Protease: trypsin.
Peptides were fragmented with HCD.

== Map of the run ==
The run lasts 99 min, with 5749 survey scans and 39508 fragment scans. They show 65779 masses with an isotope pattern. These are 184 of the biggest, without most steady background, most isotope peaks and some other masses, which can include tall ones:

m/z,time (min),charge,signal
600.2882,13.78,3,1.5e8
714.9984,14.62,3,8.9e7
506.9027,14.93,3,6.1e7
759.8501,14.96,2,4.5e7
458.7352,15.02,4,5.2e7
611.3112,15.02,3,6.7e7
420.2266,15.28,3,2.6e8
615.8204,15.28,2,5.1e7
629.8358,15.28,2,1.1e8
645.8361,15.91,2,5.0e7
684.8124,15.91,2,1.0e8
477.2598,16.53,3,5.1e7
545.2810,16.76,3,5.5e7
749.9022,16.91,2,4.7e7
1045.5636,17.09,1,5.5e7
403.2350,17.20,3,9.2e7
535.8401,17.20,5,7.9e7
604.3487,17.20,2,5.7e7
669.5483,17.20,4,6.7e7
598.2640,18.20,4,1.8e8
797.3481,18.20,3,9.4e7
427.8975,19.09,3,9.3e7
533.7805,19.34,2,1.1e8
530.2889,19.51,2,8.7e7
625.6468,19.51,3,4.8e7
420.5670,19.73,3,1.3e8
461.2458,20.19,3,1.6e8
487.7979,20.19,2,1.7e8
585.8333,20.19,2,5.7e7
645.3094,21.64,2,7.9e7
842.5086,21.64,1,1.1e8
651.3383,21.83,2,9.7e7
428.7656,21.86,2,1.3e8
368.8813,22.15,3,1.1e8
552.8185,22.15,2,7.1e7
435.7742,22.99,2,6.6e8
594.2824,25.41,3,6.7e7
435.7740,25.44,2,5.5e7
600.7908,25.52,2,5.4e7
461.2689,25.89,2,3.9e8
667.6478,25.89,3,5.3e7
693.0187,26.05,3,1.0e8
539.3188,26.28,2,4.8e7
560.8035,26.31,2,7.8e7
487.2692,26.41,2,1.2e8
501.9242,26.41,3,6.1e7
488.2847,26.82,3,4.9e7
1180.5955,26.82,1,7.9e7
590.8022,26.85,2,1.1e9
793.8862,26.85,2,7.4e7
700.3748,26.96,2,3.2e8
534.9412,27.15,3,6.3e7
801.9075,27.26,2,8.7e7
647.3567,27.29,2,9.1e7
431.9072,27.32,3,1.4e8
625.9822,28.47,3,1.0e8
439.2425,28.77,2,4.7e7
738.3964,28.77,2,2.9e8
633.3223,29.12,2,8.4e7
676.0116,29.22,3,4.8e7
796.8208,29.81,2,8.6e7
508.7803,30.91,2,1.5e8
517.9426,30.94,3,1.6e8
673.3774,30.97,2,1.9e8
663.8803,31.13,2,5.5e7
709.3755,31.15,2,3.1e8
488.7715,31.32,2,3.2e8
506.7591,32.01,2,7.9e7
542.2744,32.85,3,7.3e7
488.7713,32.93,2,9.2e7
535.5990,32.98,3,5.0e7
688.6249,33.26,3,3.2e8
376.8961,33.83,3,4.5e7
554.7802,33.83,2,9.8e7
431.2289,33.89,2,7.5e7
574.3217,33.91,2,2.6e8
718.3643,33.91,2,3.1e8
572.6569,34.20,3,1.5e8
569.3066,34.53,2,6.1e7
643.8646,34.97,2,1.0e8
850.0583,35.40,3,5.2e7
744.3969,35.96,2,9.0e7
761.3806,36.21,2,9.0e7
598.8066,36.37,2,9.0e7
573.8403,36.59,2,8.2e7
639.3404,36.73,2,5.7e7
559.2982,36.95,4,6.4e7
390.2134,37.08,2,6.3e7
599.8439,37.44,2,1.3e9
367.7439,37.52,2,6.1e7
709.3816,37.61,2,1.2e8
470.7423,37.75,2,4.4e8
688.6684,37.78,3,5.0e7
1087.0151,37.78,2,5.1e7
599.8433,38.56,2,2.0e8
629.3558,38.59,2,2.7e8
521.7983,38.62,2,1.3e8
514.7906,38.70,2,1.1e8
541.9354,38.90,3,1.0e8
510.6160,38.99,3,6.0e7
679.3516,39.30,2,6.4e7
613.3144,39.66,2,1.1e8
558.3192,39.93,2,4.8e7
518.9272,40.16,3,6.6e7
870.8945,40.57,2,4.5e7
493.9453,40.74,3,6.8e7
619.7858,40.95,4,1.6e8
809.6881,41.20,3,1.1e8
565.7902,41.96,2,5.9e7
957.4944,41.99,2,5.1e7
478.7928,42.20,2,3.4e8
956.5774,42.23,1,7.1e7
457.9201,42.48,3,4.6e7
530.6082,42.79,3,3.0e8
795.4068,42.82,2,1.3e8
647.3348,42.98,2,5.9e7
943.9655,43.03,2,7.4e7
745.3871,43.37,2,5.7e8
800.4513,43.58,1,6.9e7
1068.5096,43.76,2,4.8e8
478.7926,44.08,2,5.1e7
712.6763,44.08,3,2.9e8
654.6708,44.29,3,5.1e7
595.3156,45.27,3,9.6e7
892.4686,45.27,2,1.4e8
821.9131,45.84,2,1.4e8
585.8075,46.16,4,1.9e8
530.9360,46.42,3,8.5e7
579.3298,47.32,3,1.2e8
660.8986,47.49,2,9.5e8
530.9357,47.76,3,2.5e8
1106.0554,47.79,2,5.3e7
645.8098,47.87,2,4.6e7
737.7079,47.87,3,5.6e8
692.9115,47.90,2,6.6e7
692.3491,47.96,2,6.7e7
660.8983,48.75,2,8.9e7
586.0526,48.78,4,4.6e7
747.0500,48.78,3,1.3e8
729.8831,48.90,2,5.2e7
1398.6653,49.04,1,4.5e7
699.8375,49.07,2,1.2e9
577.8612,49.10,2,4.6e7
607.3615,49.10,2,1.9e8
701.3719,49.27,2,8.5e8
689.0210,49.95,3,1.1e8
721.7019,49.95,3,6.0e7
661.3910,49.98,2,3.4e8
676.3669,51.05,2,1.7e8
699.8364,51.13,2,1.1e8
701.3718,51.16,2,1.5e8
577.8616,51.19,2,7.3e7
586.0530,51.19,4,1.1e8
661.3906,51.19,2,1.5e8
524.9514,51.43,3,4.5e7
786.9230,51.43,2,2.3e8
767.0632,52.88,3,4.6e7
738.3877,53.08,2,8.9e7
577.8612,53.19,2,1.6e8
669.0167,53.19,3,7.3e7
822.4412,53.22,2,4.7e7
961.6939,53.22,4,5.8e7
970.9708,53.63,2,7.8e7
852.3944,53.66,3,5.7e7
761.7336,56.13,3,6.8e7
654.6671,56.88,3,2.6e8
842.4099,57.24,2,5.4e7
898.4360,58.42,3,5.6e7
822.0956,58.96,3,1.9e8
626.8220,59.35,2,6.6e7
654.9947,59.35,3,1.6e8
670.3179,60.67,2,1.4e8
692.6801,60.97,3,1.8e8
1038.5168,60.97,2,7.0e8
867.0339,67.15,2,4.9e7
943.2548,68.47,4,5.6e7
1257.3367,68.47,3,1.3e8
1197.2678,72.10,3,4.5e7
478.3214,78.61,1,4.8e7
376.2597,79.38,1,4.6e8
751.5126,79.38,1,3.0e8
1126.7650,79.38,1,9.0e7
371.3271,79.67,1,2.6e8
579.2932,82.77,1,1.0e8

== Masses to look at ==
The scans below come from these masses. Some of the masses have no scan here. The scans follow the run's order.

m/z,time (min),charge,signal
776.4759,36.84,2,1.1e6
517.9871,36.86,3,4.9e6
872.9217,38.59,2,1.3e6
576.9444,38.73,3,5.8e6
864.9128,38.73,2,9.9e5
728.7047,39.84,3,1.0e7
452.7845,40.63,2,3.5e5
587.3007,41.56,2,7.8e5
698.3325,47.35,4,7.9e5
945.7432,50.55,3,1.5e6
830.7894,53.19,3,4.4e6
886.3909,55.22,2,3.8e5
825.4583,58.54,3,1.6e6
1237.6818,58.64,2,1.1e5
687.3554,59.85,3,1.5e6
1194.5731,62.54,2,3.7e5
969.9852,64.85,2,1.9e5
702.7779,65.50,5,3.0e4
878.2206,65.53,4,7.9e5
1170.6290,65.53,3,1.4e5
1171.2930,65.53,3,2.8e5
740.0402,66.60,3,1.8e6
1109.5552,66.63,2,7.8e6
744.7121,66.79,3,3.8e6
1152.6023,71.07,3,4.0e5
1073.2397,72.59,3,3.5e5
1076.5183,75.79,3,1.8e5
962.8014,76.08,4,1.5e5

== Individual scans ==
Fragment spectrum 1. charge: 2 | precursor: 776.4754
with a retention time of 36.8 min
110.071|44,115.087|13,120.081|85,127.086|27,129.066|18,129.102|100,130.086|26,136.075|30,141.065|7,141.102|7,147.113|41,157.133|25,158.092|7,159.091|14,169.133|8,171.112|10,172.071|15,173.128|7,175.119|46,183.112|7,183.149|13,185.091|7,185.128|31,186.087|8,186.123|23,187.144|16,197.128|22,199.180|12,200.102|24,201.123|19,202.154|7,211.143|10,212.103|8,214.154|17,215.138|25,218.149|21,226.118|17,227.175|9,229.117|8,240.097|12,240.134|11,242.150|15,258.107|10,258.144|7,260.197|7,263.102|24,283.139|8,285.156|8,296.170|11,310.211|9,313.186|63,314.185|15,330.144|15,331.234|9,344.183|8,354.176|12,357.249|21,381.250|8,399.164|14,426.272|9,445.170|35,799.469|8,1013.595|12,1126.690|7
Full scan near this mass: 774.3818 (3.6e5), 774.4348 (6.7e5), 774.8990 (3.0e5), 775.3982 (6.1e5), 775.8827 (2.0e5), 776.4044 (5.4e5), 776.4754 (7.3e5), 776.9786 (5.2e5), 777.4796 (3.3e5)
Annotation: 147.11 [y1 +K], 260.20 [y2 +L], 357.25 [y3 +P], 799.47 [y7], 1013.60 [y9 +TL], 1126.69 [y10 +I], 185.13 [b2 +LA], 313.19 [b3 +Q], 426.27 [b4 +L], 129.10 [y1-H2O], 130.09 [y1-NH3], 157.13 [a2], 344.18 [TLE internal]
Leading candidate: LAQLITLEQGKPLK - 0.99

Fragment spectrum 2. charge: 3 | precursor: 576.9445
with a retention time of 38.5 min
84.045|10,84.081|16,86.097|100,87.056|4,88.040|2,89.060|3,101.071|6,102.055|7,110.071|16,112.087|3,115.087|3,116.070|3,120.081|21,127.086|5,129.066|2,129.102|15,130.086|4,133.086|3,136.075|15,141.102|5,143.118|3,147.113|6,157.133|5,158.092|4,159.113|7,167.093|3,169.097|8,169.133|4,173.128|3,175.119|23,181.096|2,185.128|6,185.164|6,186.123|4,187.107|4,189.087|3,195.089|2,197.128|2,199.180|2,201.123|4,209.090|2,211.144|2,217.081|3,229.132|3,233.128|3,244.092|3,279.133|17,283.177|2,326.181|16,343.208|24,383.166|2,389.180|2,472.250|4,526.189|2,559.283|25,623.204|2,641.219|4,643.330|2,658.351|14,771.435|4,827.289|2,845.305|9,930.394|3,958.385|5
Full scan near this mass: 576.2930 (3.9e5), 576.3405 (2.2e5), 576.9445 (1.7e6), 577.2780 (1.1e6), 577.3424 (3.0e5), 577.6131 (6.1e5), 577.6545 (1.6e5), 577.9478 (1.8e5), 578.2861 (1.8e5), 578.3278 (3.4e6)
Annotation: 175.12 [y1 +R], 343.21 [y3 +PA], 472.25 [y4 +E], 559.28 [y5 +S], 658.35 [y6 +V], 771.44 [y7 +L], 217.08 [b2 +SE], 526.19 [b5 +GHD], 641.22 [b6 +D], 845.31 [b8 +FG], 958.39 [b9 +L], 158.09 [y1-NH3], 229.13 [y2-NH3], 326.18 [y3-NH3], 623.20 [b6-H2O], 827.29 [b8-H2O], 189.09 [a2], 930.39 [a9], 141.10 [PA-CO internal], 159.11 [VS-CO internal], 167.09 [GH-CO internal], 169.10 [PA internal], 187.11 [VS internal], 195.09 [GH internal], 84.05 [Imm-E-H2O], 86.10 [Imm-L/I], 88.04 [Imm-D], 102.06 [Imm-E], 110.07 [Imm-H], 112.09 [Imm-R-NH3], 120.08 [Imm-F]
Leading candidate: SEGHDDFGLLVSEPAR - 0.99

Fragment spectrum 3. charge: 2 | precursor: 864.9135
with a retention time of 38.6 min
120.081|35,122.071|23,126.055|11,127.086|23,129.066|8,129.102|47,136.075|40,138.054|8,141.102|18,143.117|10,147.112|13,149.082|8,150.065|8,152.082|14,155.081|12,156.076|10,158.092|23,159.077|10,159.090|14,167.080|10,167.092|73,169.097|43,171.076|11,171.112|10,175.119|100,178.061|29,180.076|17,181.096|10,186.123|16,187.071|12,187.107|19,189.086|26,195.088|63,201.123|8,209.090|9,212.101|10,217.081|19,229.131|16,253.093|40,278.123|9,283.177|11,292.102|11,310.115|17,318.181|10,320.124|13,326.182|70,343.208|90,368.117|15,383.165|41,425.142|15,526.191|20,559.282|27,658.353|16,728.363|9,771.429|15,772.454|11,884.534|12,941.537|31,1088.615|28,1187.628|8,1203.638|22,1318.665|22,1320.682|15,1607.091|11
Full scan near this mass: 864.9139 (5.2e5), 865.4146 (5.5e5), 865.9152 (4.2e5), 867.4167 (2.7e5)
Same neutral mass as scan 2, in a different charge state and at about the same time. Recurring here: scan 2's b2, b5, y1, y3, y5, y6 and y7.
Annotation: 175.12 [y1 +R], 343.21 [y3 +PA], 559.28 [y5 +SE], 658.35 [y6 +V], 771.43 [y7 +L], 941.54 [y9 +GL], 1088.62 [y10 +F], 1203.64 [y11 +D], 1318.67 [y12 +D], 728.36 [y13++ +H], 217.08 [b2 +SE], 526.19 [b5 +GHD], 158.09 [y1-NH3], 229.13 [y2-NH3], 326.18 [y3-NH3], 189.09 [a2], 141.10 [PA-CO internal], 143.12 [GL-CO internal], 159.08 [EG-CO internal], 167.09 [GH-CO internal], 169.10 [PA internal], 171.11 [GL internal], 187.07 [EG internal], 187.11 [VS internal], 195.09 [GH internal], 253.09 [HD internal], 310.12 [GHD internal], 318.18 [FGL internal], 320.12 [DFG internal], 368.12 [HDD internal], 425.14 [GHDD internal], 120.08 [Imm-F]
Leading candidate: SEGHDDFGLLVSEPAR - 0.99

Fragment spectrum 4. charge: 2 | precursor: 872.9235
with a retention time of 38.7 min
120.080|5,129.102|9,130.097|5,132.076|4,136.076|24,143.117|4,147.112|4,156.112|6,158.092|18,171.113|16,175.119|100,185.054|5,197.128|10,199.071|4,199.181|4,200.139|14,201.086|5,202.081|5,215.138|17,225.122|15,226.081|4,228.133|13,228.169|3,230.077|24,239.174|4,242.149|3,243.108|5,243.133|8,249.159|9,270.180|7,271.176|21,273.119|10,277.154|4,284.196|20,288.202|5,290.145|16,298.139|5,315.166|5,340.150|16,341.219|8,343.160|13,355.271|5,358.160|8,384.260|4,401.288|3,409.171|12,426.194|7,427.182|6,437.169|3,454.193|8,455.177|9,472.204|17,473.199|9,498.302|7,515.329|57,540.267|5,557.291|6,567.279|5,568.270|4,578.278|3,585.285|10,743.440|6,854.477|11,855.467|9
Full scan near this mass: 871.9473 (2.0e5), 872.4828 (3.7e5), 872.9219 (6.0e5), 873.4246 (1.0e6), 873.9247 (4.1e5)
Annotation: 147.11 [y1 +K], 578.28 [y5], 540.27 [y10++], 277.15 [b2 +LY], 129.10 [y1-H2O], 249.16 [a2], 120.08 [Imm-F], 136.08 [Imm-Y]
Leading candidate: LYNQFTAESLTNSEK - 0.30 / DNIELFYERDVGFK - 0.10

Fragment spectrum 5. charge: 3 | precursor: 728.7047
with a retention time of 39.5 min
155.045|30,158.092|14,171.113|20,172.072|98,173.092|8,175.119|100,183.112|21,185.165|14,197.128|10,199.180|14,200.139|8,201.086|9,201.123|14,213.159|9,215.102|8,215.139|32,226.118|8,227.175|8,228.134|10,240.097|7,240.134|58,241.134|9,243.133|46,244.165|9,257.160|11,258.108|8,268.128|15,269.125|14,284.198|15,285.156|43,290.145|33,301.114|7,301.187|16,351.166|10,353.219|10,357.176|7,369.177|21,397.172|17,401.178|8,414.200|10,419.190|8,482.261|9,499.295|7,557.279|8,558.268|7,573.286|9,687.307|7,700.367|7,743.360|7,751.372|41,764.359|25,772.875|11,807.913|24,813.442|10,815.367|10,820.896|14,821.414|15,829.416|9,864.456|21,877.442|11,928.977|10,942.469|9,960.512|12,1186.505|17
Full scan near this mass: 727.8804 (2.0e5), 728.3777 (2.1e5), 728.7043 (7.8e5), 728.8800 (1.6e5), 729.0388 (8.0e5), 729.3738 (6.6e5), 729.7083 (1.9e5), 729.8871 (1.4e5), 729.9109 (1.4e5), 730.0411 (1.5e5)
Annotation: 175.12 [y1 +R], 290.15 [y2 +D], 419.19 [y3 +E], 772.88 [y12++], 829.42 [y13++ +L], 172.07 [b2 +GN], 285.16 [b3 +L], 414.20 [b4 +E], 158.09 [y1-NH3], 401.18 [y3-H2O], 557.28 [y4-H2O], 558.27 [y4-NH3], 687.31 [y5-NH3], 815.37 [y6-NH3], 1186.51 [y9-NH3], 764.36 [y12-NH3++], 820.90 [y13-NH3++], 877.44 [y14-NH3++], 155.05 [b2-NH3], 268.13 [b3-NH3], 397.17 [b4-NH3], 257.16 [a3], 171.11 [LG internal], 199.18 [LL-CO internal], 200.14 [NL-CO internal], 215.14 [LE-CO internal], 227.18 [LL internal], 228.13 [NL internal], 240.10 [EQ-H2O internal], 243.13 [LE internal], 258.11 [EQ internal], 284.20 [LLG internal], 357.18 [NLE internal]
Leading candidate: GNLELLGLK[+43.0058]NEQQEREDR - 0.35

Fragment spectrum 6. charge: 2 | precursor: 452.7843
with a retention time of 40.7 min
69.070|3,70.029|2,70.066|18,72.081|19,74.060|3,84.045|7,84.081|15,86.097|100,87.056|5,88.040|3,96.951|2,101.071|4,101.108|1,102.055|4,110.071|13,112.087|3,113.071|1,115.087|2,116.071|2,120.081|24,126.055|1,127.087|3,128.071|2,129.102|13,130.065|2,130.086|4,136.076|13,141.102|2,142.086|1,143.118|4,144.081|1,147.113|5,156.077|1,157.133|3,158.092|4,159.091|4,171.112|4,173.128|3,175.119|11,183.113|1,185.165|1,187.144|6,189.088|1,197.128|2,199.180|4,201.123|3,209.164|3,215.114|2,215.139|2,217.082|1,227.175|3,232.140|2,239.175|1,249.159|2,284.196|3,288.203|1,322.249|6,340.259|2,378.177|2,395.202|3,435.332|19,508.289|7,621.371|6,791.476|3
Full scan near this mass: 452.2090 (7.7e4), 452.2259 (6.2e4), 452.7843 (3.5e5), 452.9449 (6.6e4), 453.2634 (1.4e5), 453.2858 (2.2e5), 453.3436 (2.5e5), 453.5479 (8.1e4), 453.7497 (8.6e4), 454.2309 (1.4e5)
Annotation: 175.12 [y1 +R], 232.14 [y2 +G], 395.20 [y3 +Y], 508.29 [y4 +L], 621.37 [y5 +I], 791.48 [y7 +GI], 171.11 [b2 +LG], 284.20 [b3 +I], 158.09 [y1-NH3], 215.11 [y2-NH3], 378.18 [y3-NH3], 143.12 [a2], 199.18 [II-CO internal], 227.18 [II internal], 340.26 [IIL internal], 86.10 [Imm-L/I], 112.09 [Imm-R-NH3], 136.08 [Imm-Y]
Leading candidate: LGIILYGR - 0.50 / LGILLYGR - 0.50

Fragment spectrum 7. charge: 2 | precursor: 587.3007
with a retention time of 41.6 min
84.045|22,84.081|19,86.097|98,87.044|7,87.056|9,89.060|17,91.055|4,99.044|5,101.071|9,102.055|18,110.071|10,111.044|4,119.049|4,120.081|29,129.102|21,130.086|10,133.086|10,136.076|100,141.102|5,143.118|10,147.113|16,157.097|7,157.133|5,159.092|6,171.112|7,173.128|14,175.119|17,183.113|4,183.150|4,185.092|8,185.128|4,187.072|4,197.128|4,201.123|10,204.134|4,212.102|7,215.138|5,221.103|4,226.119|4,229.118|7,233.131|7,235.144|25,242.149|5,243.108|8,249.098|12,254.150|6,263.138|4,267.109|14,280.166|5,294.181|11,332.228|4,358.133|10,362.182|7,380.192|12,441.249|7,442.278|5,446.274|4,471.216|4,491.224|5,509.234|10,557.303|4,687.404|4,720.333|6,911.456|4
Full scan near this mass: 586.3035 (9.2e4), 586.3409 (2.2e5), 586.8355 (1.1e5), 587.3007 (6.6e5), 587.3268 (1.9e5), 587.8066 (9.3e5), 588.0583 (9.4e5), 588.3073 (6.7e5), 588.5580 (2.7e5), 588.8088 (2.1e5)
Annotation: 147.11 [y1 +K], 294.18 [y2 +F], 441.25 [y3 +F], 911.46 [y7], 263.14 [b2 +VY], 129.10 [y1-H2O], 130.09 [y1-NH3], 235.14 [a2], 201.12 [DL-CO internal], 229.12 [DL internal], 243.11 [NQ internal], 358.13 [NQD internal], 471.22 [NQDL internal], 84.05 [Imm-Q-NH3], 84.08 [Imm-K-NH3], 86.10 [Imm-L/I], 87.06 [Imm-N], 101.07 [Imm-Q], 120.08 [Imm-F], 136.08 [Imm-Y]
Leading candidate: VYNQDLFFK - 0.95

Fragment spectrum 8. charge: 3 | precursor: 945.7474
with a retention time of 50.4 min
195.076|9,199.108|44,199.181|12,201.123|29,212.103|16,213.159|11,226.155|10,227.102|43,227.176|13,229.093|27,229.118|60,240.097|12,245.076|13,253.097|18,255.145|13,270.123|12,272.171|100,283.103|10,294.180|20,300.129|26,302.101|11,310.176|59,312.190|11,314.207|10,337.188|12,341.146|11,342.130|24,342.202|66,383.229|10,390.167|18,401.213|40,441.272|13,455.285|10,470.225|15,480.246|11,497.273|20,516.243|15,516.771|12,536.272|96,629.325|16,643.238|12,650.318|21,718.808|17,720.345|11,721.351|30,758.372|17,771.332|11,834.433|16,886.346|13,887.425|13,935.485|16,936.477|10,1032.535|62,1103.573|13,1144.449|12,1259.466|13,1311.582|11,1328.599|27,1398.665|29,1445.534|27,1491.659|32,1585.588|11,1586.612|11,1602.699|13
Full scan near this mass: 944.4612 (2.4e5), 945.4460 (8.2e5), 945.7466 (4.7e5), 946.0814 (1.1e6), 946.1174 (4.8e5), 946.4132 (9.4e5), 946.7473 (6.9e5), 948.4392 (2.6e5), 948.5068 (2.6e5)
Annotation: 310.18 [y2 +YK], 536.27 [y4 +PE], 650.32 [y5 +N], 721.35 [y6 +A], 834.43 [y7 +I], 935.49 [y8 +T], 1032.54 [y9 +P], 516.77 [y9++], 1103.57 [y10 +A], 226.16 [b2 +KP], 470.23 [b4 +ED], 771.33 [b6 +WD], 1144.45 [b9 +DEE], 1259.47 [b10 +D], 1445.53 [b12 +GE], 337.19 [b3-H2O], 227.10 [b4-NH3++], 294.18 [PTI-H2O internal], 312.19 [PTI internal], 341.15 [NPE internal], 342.13 [PED internal], 383.23 [APTI internal], 390.17 [PEY internal], 497.27 [PTIAN internal], 643.24 [PEDWD internal]
Leading candidate: KPEDWDDEEDGEWTAPTIANPEYK - 0.99

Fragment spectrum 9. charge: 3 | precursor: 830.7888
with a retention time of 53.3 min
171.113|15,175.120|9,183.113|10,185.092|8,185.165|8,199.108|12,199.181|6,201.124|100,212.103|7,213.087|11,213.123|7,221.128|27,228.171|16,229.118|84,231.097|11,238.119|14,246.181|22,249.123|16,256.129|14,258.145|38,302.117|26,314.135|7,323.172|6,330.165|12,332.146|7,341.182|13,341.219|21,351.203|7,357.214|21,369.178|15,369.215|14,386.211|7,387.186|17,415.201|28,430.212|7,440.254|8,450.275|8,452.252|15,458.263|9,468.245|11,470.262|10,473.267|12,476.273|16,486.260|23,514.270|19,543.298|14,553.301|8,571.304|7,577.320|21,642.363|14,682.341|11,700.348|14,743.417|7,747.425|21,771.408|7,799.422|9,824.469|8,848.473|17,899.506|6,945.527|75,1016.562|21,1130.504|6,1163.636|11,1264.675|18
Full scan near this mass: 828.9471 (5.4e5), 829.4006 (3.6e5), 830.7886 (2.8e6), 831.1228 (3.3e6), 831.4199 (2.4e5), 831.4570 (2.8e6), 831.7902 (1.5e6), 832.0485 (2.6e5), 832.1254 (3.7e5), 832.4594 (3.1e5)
Annotation: 246.18 [y2 +VK], 476.27 [y4 +TE], 577.32 [y5 +T], 747.43 [y7 +GL], 848.47 [y8 +T], 945.53 [y9 +P], 473.27 [y9++], 1016.56 [y10 +A], 1163.64 [y11 +F], 1264.68 [y12 +T], 229.12 [b2 +VE], 330.17 [b3 +T], 387.19 [b4 +G], 486.26 [b5 +V], 228.17 [y2-H2O], 357.21 [y3-H2O], 458.26 [y4-H2O], 369.18 [b4-H2O], 468.25 [b5-H2O], 201.12 [a2], 171.11 [GL internal], 199.11 [PT internal], 213.09 [ET-H2O internal], 221.13 [TF-CO internal], 231.10 [ET internal], 238.12 [PTG-H2O internal], 249.12 [TF internal], 256.13 [PTG internal], 258.15 [TGV internal], 302.12 [PGM[+15.9949] internal], 314.14 [TTE-H2O internal], 332.15 [TTE internal], 369.22 [PTGL internal], 430.21 [KPGM[+15.9949] internal], 470.26 [PTGLT internal]
Leading candidate: VETGVLKPGM[+15.9949]VVTFAPTGLTTEVK - 0.85

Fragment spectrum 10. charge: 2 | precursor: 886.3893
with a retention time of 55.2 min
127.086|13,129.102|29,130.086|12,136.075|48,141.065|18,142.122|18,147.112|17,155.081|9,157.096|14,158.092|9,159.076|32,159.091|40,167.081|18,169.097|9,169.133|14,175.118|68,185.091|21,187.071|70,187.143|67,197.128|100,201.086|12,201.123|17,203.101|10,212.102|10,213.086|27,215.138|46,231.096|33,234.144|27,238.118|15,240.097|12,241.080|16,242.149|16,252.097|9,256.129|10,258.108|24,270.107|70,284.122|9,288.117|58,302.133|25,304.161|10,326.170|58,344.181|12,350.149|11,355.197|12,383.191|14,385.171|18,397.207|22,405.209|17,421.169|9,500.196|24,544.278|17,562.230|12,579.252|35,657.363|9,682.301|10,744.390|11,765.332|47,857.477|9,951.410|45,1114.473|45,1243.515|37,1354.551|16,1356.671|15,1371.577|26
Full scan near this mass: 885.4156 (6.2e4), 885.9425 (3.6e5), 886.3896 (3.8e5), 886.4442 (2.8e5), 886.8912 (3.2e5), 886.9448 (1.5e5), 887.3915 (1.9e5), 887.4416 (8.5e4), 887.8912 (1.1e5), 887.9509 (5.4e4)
Annotation: 175.12 [y1 +R], 304.16 [y2 +E], 405.21 [y3 +T], 579.25 [y4 +C[+71.0371]], 765.33 [y5 +W], 951.41 [y6 +W], 1114.47 [y7 +Y], 1243.52 [y8 +E], 1371.58 [y9 +Q], 187.07 [b2 +GE], 288.12 [b3 +T], 158.09 [y1-NH3], 562.23 [y4-NH3], 1354.55 [y9-NH3], 270.11 [b3-H2O], 383.19 [b4-H2O], 159.08 [a2], 187.14 [TL-CO internal], 197.13 [TL-H2O internal], 203.10 [ET-CO internal], 213.09 [ET-H2O internal], 215.14 [TL internal], 231.10 [ET internal], 240.10 [QE-H2O internal], 242.15 [LQ internal], 258.11 [QE internal], 326.17 [ETL-H2O internal], 344.18 [ETL internal], 350.15 [YW internal], 421.17 [QEY internal], 136.08 [Imm-Y], 159.09 [Imm-W]
Leading candidate: GETLQEYWWC[+71.0371]TER - 0.90

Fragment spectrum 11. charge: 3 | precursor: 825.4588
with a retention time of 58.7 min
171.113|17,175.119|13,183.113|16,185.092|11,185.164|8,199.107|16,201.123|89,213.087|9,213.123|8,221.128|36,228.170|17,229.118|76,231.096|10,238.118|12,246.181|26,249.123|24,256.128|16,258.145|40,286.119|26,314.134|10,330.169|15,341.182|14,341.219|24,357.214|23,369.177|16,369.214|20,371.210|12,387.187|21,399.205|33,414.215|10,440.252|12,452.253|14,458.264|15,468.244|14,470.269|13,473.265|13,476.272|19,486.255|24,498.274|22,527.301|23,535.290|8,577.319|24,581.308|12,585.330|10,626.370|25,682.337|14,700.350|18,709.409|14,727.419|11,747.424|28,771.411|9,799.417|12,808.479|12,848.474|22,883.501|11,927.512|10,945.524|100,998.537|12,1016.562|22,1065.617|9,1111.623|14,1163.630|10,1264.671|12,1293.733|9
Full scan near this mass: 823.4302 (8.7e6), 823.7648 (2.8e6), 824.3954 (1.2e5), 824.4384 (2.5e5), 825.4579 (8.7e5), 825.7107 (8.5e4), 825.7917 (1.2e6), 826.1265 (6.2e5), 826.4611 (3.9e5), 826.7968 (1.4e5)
Annotation: 246.18 [y2 +VK], 476.27 [y4 +TE], 577.32 [y5 +T], 747.42 [y7 +GL], 848.47 [y8 +T], 945.52 [y9 +P], 473.27 [y9++], 1016.56 [y10 +A], 1163.63 [y11 +F], 1264.67 [y12 +T], 229.12 [b2 +VE], 330.17 [b3 +T], 387.19 [b4 +G], 486.26 [b5 +V], 585.33 [b6 +V], 357.21 [b7++ +K], 998.54 [b10 +PGM], 1111.62 [b11 +L], 228.17 [y2-H2O], 458.26 [y4-H2O], 927.51 [y9-H2O], 369.18 [b4-H2O], 468.24 [b5-H2O], 1293.73 [b13-H2O], 201.12 [a2], 171.11 [GL internal], 199.11 [PT internal], 213.09 [ET-H2O internal], 221.13 [TF-CO internal], 231.10 [ET internal], 238.12 [PTG-H2O internal], 249.12 [TF internal], 256.13 [PTG internal], 258.15 [TGV internal], 286.12 [PGM internal], 369.21 [PTGL internal], 399.21 [PGML internal], 414.22 [KPGM internal], 498.27 [PGMLV internal]
Leading candidate: VETGVVKPGMLVTFAPTGLTTEVK - 0.95

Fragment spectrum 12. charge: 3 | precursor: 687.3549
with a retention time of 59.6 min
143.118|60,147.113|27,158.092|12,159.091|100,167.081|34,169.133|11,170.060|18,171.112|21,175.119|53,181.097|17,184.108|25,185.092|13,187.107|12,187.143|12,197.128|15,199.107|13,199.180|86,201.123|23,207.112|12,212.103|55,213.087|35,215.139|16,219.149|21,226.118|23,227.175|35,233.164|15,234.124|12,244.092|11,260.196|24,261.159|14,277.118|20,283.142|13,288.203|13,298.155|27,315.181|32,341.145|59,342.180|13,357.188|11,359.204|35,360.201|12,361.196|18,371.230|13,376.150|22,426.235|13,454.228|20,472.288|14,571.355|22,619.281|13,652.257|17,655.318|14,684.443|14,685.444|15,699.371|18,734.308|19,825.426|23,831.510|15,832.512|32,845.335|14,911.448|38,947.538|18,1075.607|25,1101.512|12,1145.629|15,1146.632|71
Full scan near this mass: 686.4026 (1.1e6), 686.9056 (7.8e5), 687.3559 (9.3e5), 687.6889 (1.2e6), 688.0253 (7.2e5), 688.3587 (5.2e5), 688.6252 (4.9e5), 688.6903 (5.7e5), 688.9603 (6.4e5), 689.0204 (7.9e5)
Annotation: 147.11 [y1 +K], 260.20 [y2 +L], 699.37 [y5 +YFE], 911.45 [y7 +PD], 171.11 [b2 +GI], 357.19 [b3 +W], 825.43 [b7], 371.23 [y3-H2O], 143.12 [a2], 341.15 [PQD internal], 376.15 [PDY internal], 454.23 [PQDI internal], 652.26 [PDYFE internal], 734.31 [PNPDYF internal], 159.09 [Imm-W]
Leading candidate: GIWKPQDIPNPDYFELK - 0.70 / GIWKPQDIPNPDYFEIK - 0.20
Probable co-eluting peptide: IIAGADFIVIPSR, charge 2, m/z 686.40; its peaks: 175.12 [y1], 227.18 [b2], 359.20 [y3], 472.29 [y4], 571.36 [y5], 684.44 [y6], 831.51 [y7], 1145.63 [y11]

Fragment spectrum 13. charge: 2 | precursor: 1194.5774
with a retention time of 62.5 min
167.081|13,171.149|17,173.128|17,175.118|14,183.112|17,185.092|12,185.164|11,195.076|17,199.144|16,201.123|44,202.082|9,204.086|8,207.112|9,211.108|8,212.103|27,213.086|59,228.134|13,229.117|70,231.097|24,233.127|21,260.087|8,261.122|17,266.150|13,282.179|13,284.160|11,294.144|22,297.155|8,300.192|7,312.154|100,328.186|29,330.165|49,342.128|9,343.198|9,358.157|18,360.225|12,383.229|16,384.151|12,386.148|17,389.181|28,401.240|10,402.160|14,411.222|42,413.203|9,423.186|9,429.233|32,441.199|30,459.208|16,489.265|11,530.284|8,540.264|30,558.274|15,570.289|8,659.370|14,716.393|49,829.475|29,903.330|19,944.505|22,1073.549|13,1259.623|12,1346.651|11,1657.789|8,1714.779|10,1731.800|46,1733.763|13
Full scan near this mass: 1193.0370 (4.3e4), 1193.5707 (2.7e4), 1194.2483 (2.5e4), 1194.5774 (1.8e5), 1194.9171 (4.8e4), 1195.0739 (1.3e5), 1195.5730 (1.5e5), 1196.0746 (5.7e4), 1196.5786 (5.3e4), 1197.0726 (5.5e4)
Annotation: 360.23 [y3 +NVK], 489.27 [y4 +E], 659.37 [y6 +GL], 716.39 [y7 +G], 829.48 [y8 +I], 944.51 [y9 +D], 1073.55 [y10 +E], 1259.62 [y11 +W], 1346.65 [y12 +S], 1731.80 [y15 +PNC[+71.0371]], 231.10 [b2 +ET], 330.17 [b3 +V], 429.23 [b4 +V], 558.27 [b5 +E], 343.20 [y3-NH3], 1714.78 [y15-NH3], 213.09 [b2-H2O], 312.15 [b3-H2O], 411.22 [b4-H2O], 540.26 [b5-H2O], 401.24 [a4], 530.28 [a5], 171.15 [VV-CO internal], 173.13 [TV-CO internal], 183.11 [TV-H2O internal], 199.14 [VV internal], 201.12 [TV internal], 211.11 [VE-H2O internal], 212.10 [PN internal], 228.13 [IGG internal], 229.12 [VE internal], 282.18 [TVV-H2O internal], 300.19 [TVV internal], 328.19 [VVE internal], 358.16 [EDI internal], 386.15 [PNC[+71.0371] internal]
Leading candidate: ETVVEVPNC[+71.0371]SWEDIGGLENVK - 0.70

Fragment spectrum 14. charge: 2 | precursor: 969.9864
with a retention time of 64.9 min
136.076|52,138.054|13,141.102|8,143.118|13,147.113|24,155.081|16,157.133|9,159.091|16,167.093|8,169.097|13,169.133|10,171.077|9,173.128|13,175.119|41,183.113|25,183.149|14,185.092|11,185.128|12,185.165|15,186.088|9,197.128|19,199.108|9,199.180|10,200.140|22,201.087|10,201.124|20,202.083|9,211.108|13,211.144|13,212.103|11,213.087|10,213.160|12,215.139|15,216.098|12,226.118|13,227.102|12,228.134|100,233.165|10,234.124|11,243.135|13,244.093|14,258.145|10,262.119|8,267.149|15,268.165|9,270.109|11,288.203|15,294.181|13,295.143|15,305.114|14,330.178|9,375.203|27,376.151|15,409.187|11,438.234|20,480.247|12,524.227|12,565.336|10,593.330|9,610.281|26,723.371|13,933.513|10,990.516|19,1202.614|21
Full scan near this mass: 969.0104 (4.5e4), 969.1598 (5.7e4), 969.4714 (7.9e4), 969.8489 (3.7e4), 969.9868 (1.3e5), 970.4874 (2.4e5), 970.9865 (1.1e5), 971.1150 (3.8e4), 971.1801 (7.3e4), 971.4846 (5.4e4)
Annotation: 147.11 [y1 +K], 294.18 [y2 +F], 438.23 [y4 +GS], 610.28 [y6 +GN[+0.9840]], 723.37 [y7 +I], 933.51 [y9 +PL], 990.52 [y10 +G], 1202.61 [y12 +PD], 228.13 [b2 +LN], 375.20 [b3 +F], 211.11 [b2-NH3], 200.14 [a2], 268.17 [GPL internal], 270.11 [PDG internal], 409.19 [NFF internal], 480.25 [PDGPL internal], 593.33 [PDGPLI internal]
Leading candidate: LNFFSQPDGPLIGN[+0.9840]GSFK - 0.70 / LNFFSQPDGPLLGN[+0.9840]GSFK - 0.30

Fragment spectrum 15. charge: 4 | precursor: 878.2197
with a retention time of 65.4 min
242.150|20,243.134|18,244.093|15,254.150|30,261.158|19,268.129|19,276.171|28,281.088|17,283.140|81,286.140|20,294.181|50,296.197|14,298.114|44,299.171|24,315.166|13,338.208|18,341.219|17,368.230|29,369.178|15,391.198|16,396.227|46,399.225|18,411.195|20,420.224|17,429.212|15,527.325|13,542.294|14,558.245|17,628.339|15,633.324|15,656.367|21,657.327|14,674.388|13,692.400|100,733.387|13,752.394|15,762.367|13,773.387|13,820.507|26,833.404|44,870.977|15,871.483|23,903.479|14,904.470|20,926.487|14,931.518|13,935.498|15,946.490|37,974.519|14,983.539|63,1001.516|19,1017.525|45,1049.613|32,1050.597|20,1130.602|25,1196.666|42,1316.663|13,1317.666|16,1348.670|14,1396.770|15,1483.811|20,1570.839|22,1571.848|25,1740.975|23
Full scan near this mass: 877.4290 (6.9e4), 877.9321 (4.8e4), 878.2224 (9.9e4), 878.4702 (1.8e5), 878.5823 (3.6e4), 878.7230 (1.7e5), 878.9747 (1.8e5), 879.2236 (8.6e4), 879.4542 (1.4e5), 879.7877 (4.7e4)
Annotation: 294.18 [y2 +FK], 692.40 [y6], 820.51 [y7 +K], 1049.61 [y9 +TQ], 1196.67 [y10 +F], 1396.77 [y12 +SI], 1483.81 [y13 +S], 1570.84 [y14 +S], 1740.98 [y16 +GL], 870.98 [y16++], 983.54 [y18++ +PQ], 276.17 [b2 +FK], 391.20 [b3 +D], 633.32 [b5 +LE], 762.37 [b6 +E], 833.40 [b7 +A], 946.49 [b8 +I], 1017.53 [b9 +A], 1130.60 [b10 +L], 1001.52 [b28+++], 674.39 [y6-H2O], 931.52 [y8-NH3], 926.49 [y17-NH3++], 974.52 [y18-H2O++], 243.13 [LE internal], 261.16 [IF internal], 268.13 [PST-H2O internal], 283.14 [PQG internal], 286.14 [PST internal], 299.17 [ALN internal], 396.23 [PQGL internal], 399.23 [PSTI internal], 429.21 [LNNS internal], 871.48 [y16++ 13C], 1571.85 [y14 13C]
Leading candidate: FKDLEEAIALNNSVPQGLSSSIFTQKPSTIFK - 0.99

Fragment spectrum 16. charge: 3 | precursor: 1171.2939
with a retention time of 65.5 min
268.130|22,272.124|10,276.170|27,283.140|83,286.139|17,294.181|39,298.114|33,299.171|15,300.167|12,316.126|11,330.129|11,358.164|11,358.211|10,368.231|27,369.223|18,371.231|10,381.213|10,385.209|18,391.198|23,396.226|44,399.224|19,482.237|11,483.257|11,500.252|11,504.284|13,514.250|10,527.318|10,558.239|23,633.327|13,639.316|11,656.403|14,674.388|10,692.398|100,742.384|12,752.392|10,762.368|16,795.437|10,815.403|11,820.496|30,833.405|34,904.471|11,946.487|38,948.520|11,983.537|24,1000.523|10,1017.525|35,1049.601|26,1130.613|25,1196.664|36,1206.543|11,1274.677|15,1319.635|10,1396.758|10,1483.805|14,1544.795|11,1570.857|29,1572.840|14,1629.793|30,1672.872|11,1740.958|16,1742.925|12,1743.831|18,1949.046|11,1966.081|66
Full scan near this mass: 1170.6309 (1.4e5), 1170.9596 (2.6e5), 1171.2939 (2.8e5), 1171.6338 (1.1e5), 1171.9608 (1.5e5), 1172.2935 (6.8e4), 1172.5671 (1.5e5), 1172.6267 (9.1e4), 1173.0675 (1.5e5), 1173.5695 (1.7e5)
Annotation: 294.18 [y2 +FK], 692.40 [y6], 820.50 [y7 +K], 1049.60 [y9 +TQ], 1196.66 [y10 +F], 1483.81 [y13 +SSI], 1570.86 [y14 +S], 1740.96 [y16 +GL], 1966.08 [y18 +PQ], 983.54 [y18++], 276.17 [b2 +FK], 391.20 [b3 +D], 504.28 [b4 +L], 633.33 [b5 +E], 762.37 [b6 +E], 833.41 [b7 +A], 946.49 [b8 +I], 1017.53 [b9 +A], 1130.61 [b10 +L], 1544.80 [b14], 674.39 [y6-H2O], 1949.05 [y18-NH3], 1672.87 [y31-H2O++], 815.40 [b7-H2O], 268.13 [PST-H2O internal], 283.14 [PQG internal], 286.14 [PST internal], 298.11 [NNS-H2O internal], 299.17 [ALN internal], 316.13 [NNS internal], 330.13 [EEA internal], 358.16 [DLE internal], 358.21 [TQK internal], 385.21 [EAIA internal], 396.23 [PQGL internal], 399.22 [PSTI internal], 483.26 [PQGLS internal]
Leading candidate: FKDLEEAIALNNSVPQGLSSSIFTQKPSTIFK picked at isotope +2 - 0.99

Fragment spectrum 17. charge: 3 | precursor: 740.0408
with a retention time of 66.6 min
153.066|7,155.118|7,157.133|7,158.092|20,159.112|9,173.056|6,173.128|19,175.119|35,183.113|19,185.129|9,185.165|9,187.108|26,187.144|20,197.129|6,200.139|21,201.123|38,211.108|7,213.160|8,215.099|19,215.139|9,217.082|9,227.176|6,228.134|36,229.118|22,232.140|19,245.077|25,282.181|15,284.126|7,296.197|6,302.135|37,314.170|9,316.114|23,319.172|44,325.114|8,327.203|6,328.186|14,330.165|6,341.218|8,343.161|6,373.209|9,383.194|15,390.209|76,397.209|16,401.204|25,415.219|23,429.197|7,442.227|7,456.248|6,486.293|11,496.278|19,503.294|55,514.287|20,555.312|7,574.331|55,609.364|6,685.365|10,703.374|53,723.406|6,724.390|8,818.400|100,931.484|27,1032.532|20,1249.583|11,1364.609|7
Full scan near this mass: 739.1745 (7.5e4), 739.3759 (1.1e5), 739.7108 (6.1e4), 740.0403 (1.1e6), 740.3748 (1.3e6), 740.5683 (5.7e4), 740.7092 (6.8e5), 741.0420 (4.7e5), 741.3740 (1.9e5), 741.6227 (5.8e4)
Annotation: 175.12 [y1 +R], 232.14 [y2 +G], 319.17 [y3 +S], 390.21 [y4 +A], 503.29 [y5 +L], 574.33 [y6 +A], 703.37 [y7 +E], 818.40 [y8 +D], 931.48 [y9 +I], 1032.53 [y10 +T], 1249.58 [y12 +GC[+57.0215]], 1364.61 [y13 +D], 201.12 [b2 +IS], 415.22 [b4 +VD], 514.29 [b5 +V], 158.09 [y1-NH3], 685.37 [y7-H2O], 183.11 [b2-H2O], 282.18 [b3-H2O], 397.21 [b4-H2O], 496.28 [b5-H2O], 609.36 [b6-H2O], 723.41 [b7-H2O], 724.39 [b7-NH3], 173.13 [a2], 486.29 [a5], 157.13 [AL-CO internal], 159.11 [SV-CO internal], 173.06 [DG internal], 185.13 [AL internal], 185.17 [VL-CO internal], 187.11 [SV internal], 187.14 [TI-CO internal], 197.13 [TI-H2O internal], 200.14 [LN-CO internal], 213.16 [VL internal], 215.14 [TI internal], 217.08 [DE-CO internal], 228.13 [LN internal], 229.12 [LD internal], 245.08 [DE internal], 284.13 [SVD-H2O internal], 302.14 [SVD internal], 314.17 [VDV internal], 316.11 [DEA internal], 327.20 [VLN internal], 328.19 [DVL internal], 330.17 [TID internal], 341.22 [LNL internal], 343.16 [NLD internal], 401.20 [SVDV internal], 429.20 [IDEA internal], 442.23 [DVLN internal], 456.25 [LNLD internal]
Leading candidate: ISVDVLNLDGC[+57.0215]TIDEALASGR - 0.99

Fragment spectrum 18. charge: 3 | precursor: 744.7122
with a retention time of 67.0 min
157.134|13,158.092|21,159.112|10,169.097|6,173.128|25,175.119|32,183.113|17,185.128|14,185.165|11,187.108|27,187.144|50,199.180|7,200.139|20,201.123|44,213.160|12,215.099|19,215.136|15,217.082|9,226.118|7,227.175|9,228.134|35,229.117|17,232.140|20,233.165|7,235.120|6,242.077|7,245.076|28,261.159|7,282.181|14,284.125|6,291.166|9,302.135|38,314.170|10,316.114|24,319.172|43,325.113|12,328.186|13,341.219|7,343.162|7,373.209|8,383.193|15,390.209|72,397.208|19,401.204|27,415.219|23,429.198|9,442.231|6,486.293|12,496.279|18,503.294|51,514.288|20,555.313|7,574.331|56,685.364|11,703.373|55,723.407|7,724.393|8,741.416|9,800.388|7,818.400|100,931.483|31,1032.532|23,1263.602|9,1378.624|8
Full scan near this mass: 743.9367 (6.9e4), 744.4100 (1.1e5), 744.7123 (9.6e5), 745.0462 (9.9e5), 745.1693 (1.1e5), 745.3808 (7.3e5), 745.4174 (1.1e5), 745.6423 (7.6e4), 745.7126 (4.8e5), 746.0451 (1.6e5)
Relative to scan 17, the neutral mass is about 14.01 Da heavier. The peaks in common include scan 17's y3, y4, y5, y6, y7, y8, y9 and y10. Moved by the same mass: scan 17's y12 to 1263.60, y13 to 1378.62.
Annotation: 175.12 [y1 +R], 232.14 [y2 +G], 319.17 [y3 +S], 390.21 [y4 +A], 503.29 [y5 +L], 574.33 [y6 +A], 703.37 [y7 +E], 818.40 [y8 +D], 931.48 [y9 +I], 1032.53 [y10 +T], 1263.60 [y12 +GC[+71.0371]], 1378.62 [y13 +D], 201.12 [b2 +IS], 415.22 [b4 +VD], 514.29 [b5 +V], 741.42 [b7 +LN], 158.09 [y1-NH3], 685.36 [y7-H2O], 800.39 [y8-H2O], 183.11 [b2-H2O], 282.18 [b3-H2O], 397.21 [b4-H2O], 496.28 [b5-H2O], 723.41 [b7-H2O], 724.39 [b7-NH3], 173.13 [a2], 486.29 [a5], 157.13 [AL-CO internal], 159.11 [SV-CO internal], 169.10 [SV-H2O internal], 185.13 [AL internal], 185.17 [VL-CO internal], 187.11 [SV internal], 200.14 [LN-CO internal], 213.16 [VL internal], 217.08 [DE-CO internal], 228.13 [LN internal], 229.12 [LD internal], 245.08 [DE internal], 284.13 [SVD-H2O internal], 302.14 [SVD internal], 314.17 [VDV internal], 316.11 [DEA internal], 328.19 [DVL internal], 341.22 [LNL internal], 343.16 [NLD internal], 401.20 [SVDV internal], 429.20 [IDEA internal], 442.23 [DVLN internal]
Leading candidate: ISVDVLNLDGC[+71.0371]TIDEALASGR - 0.75

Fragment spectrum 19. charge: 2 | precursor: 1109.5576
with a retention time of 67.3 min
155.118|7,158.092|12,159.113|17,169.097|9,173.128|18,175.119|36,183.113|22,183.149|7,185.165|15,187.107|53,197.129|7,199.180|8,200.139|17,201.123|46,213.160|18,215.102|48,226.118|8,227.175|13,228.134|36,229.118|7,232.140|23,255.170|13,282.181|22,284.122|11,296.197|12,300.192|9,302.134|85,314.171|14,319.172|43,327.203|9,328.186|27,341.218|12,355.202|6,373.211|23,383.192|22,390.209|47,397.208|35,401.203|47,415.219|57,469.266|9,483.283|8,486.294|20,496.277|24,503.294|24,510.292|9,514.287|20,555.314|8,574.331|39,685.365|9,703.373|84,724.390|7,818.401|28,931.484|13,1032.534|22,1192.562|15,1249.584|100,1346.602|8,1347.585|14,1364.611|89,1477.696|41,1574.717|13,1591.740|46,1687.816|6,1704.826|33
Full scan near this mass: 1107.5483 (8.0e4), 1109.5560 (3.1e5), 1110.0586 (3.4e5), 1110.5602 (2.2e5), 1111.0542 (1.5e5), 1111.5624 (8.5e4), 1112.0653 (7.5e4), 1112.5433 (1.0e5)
The same neutral mass as scan 17, in a different charge state. The peaks in common include that scan's y5, y6, y7, y8, y9, y10, y12 and y13.
Annotation: 175.12 [y1 +R], 232.14 [y2 +G], 319.17 [y3 +S], 390.21 [y4 +A], 503.29 [y5 +L], 574.33 [y6 +A], 703.37 [y7 +E], 818.40 [y8 +D], 931.48 [y9 +I], 1032.53 [y10 +T], 1192.56 [y11 +C[+57.0215]], 1249.58 [y12 +G], 1364.61 [y13 +D], 1477.70 [y14 +L], 1591.74 [y15 +N], 1704.83 [y16 +L], 201.12 [b2 +IS], 300.19 [b3 +V], 415.22 [b4 +D], 514.29 [b5 +V], 158.09 [y1-NH3], 685.37 [y7-H2O], 1346.60 [y13-H2O], 1347.59 [y13-NH3], 1574.72 [y15-NH3], 183.11 [b2-H2O], 282.18 [b3-H2O], 397.21 [b4-H2O], 496.28 [b5-H2O], 724.39 [b7-NH3], 173.13 [a2], 486.29 [a5], 159.11 [SV-CO internal], 169.10 [SV-H2O internal], 185.17 [VL-CO internal], 187.11 [SV internal], 200.14 [LN-CO internal], 213.16 [VL internal], 215.10 [VD internal], 228.13 [LN internal], 229.12 [LD internal], 284.12 [SVD-H2O internal], 302.13 [SVD internal], 314.17 [VDV internal], 327.20 [VLN internal], 328.19 [DVL internal], 341.22 [LNL internal], 401.20 [SVDV internal]
Leading candidate: ISVDVLNLDGC[+57.0215]TIDEALASGR - 0.99

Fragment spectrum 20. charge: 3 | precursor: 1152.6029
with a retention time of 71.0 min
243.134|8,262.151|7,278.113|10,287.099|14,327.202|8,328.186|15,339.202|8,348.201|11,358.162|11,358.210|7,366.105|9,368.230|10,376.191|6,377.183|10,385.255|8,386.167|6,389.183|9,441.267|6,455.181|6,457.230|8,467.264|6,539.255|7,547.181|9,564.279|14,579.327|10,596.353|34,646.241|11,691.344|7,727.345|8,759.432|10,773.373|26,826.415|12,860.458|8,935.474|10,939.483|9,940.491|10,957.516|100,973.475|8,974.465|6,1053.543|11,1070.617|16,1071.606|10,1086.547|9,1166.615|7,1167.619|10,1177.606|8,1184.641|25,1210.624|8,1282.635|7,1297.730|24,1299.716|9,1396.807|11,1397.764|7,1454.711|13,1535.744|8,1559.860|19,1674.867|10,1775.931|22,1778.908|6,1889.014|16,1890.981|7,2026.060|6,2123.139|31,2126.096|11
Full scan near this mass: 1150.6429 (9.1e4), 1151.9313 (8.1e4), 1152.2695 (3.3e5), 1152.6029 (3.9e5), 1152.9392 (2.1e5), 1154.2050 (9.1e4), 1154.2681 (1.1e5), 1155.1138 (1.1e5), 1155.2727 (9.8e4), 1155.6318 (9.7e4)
Annotation: 385.26 [y3 +PLR], 596.35 [y5 +PN], 860.46 [y7 +TY], 957.52 [y8 +P], 1184.64 [y10 +NL], 1297.73 [y11 +L], 1396.81 [y12 +V], 1559.86 [y13 +Y], 1674.87 [y14 +D], 1775.93 [y15 +T], 1889.01 [y16 +L], 2026.06 [y17 +H], 2123.14 [y18 +P], 327.20 [b3 +IVN], 368.23 [y3-NH3], 579.33 [y5-NH3], 940.49 [y8-NH3], 1166.62 [y10-H2O], 1167.62 [y10-NH3], 1053.54 [y18-NH3++], 539.26 [b6-NH3], 243.13 [LE internal], 278.11 [GGY internal], 287.10 [NGD internal], 348.20 [PHL internal], 358.16 [LED internal], 377.18 [GGYV internal], 386.17 [VNGD internal], 457.23 [VLED internal], 564.28 [PHLTD internal], 727.35 [PHLTDY internal]
Leading candidate: IVNGDGGYVLEDVPHLTDYVLNLPTYPNPLR picked at isotope +2 - 0.80 / IVN[+0.9840]GDGGYVLEDVPHLTDYVLNLPTYPNPLR picked at isotope +1 - 0.20

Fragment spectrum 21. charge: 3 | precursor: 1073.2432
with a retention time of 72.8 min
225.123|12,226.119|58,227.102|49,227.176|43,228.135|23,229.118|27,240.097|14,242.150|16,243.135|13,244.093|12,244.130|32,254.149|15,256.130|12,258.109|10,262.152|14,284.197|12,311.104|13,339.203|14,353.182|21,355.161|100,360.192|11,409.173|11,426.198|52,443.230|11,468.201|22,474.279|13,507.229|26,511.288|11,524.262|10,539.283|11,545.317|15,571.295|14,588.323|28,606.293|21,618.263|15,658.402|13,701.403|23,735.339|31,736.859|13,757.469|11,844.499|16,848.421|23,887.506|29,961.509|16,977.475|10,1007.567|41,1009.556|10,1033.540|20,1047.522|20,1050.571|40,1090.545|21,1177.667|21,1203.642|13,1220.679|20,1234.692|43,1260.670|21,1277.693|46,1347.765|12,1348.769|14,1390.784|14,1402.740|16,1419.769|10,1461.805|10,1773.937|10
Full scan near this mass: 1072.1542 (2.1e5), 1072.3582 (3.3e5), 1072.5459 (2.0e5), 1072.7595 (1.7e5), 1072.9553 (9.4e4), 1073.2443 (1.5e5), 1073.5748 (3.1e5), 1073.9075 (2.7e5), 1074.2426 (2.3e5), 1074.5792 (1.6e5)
Annotation: 474.28 [y3 +QK[+43.0058]R], 588.32 [y4 +N], 701.40 [y5 +L], 887.51 [y7 +SV], 1050.57 [y8 +Y], 1220.68 [y10 +GI], 1277.69 [y11 +G], 1390.78 [y12 +L], 1461.81 [y13 +A], 227.18 [b2 +LL], 961.51 [b8], 1090.55 [b9 +E], 1203.64 [b10 +I], 1402.74 [b12 +QA], 571.30 [y4-NH3], 1033.54 [y8-NH3], 1260.67 [y11-NH3], 228.14 [LGG internal], 242.15 [ALG internal], 355.16 [PEQ internal], 360.19 [PVY internal], 426.20 [QAPE internal], 507.23 [PVYM[+15.9949] internal], 539.28 [PEQAL internal], 606.29 [PVYM[+15.9949]V internal], 735.34 [PVYM[+15.9949]VE internal]
Leading candidate: LLEPVYM[+15.9949]VEIQAPEQALGGIYSVLNQK[+43.0058]R - 0.90

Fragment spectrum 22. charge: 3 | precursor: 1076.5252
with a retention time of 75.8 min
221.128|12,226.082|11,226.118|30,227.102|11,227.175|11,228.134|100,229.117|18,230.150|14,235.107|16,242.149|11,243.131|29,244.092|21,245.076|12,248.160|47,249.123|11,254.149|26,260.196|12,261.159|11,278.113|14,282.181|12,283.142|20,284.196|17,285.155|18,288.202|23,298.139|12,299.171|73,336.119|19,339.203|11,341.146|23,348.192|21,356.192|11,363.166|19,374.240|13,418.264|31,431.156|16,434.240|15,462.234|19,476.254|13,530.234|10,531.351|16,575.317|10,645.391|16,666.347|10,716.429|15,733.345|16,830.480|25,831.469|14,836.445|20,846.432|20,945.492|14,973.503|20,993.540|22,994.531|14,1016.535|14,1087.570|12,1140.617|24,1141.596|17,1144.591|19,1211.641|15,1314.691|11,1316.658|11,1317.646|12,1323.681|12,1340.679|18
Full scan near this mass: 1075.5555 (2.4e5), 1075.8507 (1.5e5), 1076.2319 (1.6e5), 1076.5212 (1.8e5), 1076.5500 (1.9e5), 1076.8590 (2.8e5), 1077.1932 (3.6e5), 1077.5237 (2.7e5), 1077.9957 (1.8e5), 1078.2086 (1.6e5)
Annotation: 248.16 [y2 +TK], 418.26 [y4 +GI], 531.35 [y5 +L], 645.39 [y6 +N], 716.43 [y7 +A], 830.48 [y8 +N], 993.54 [y9 +Y], 1140.62 [y10 +F], 1211.64 [y11 +A], 1340.68 [y12 +E], 228.13 [b2 +VQ], 299.17 [b3 +A], 462.23 [b4 +Y], 575.32 [b5 +L], 230.15 [y2-H2O], 434.24 [a4], 284.20 [LGI internal], 285.16 [NLG internal], 336.12 [YDG internal], 348.19 [AYL internal], 356.19 [ANLG internal], 363.17 [QAY internal], 431.16 [WED internal]
Leading candidate: VQAYLYDGYWEDIGTIEAFYNANLGITK - 0.99

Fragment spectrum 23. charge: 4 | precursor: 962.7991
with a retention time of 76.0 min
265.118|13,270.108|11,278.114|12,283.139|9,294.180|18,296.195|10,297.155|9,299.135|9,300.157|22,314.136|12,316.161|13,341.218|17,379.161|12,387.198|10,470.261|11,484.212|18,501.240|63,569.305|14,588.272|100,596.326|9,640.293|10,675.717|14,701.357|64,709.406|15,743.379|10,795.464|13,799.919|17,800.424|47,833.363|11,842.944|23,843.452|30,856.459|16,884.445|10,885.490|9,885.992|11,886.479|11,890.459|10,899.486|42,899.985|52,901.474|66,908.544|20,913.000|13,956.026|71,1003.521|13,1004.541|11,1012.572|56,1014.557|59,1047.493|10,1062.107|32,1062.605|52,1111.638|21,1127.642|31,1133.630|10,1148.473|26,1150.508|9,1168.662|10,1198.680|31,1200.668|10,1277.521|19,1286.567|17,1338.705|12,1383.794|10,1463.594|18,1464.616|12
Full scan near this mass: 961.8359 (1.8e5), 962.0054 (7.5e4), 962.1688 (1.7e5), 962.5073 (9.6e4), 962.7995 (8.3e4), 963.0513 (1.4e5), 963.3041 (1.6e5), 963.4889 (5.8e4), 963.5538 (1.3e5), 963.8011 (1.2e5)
Annotation: 501.24 [y4], 588.27 [y5 +S], 701.36 [y6 +L], 800.42 [y7 +V], 901.47 [y8 +T], 1014.56 [y9 +L], 1127.64 [y10 +I], 1198.68 [y11 +A], 908.54 [b8], 1383.79 [b12], 842.94 [b15++ +DAD], 899.49 [b16++ +L], 956.03 [b17++ +I], 1012.57 [b18++ +L], 1062.11 [b19++ +V], 1111.64 [b20++ +V], 484.21 [y4-NH3], 884.45 [y8-NH3], 299.14 [SPN internal], 300.16 [IDA internal], 316.16 [SGK[+43.0058] internal], 387.20 [SGK[+43.0058]A internal], 709.41 [PHTIFL internal], 843.45 [b15++ 13C], 899.99 [b16++ 13C], 1062.61 [b19++ 13C]
Leading candidate: AKPHTIFLPQHIDADLILVVLSGK[+43.0058]AILTVLSPNDR - 0.90

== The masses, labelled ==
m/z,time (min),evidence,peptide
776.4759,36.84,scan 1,LAQLITLEQGKPLK
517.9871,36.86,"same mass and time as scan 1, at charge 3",LAQLITLEQGKPLK
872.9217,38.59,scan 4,LYNQFTAESLTNSEK (only a guess)
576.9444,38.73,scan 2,SEGHDDFGLLVSEPAR
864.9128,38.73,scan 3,SEGHDDFGLLVSEPAR
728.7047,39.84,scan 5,GNLELLGLK[+43.0058]NEQQEREDR (only a guess)
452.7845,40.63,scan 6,LGIILYGR (I or L uncertain)
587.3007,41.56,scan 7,VYNQDLFFK
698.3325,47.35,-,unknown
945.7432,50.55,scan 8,KPEDWDDEEDGEWTAPTIANPEYK
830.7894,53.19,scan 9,VETGVLKPGM[+15.9949]VVTFAPTGLTTEVK
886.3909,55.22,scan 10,GETLQEYWWC[+71.0371]TER
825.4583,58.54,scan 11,VETGVVKPGMLVTFAPTGLTTEVK
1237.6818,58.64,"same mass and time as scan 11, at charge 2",VETGVVKPGMLVTFAPTGLTTEVK
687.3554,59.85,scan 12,GIWKPQDIPNPDYFELK (I or L uncertain)
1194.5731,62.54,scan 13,ETVVEVPNC[+71.0371]SWEDIGGLENVK (uncertain)
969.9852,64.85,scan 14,LNFFSQPDGPLIGN[+0.9840]GSFK (I or L uncertain)
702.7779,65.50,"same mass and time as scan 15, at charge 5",FKDLEEAIALNNSVPQGLSSSIFTQKPSTIFK
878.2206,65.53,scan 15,FKDLEEAIALNNSVPQGLSSSIFTQKPSTIFK
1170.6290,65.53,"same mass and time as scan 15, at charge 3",FKDLEEAIALNNSVPQGLSSSIFTQKPSTIFK
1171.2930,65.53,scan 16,FKDLEEAIALNNSVPQGLSSSIFTQKPSTIFK picked at isotope +2
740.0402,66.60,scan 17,ISVDVLNLDGC[+57.0215]TIDEALASGR
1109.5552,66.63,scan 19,ISVDVLNLDGC[+57.0215]TIDEALASGR
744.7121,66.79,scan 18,ISVDVLNLDGC[+71.0371]TIDEALASGR (uncertain)
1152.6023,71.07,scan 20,IVNGDGGYVLEDVPHLTDYVLNLPTYPNPLR picked at isotope +2 (uncertain)
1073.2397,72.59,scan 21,LLEPVYM[+15.9949]VEIQAPEQALGGIYSVLNQK[+43.0058]R
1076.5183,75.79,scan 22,VQAYLYDGYWEDIGTIEAFYNANLGITK
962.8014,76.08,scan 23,AKPHTIFLPQHIDADLILVVLSGK[+43.0058]AILTVLSPNDR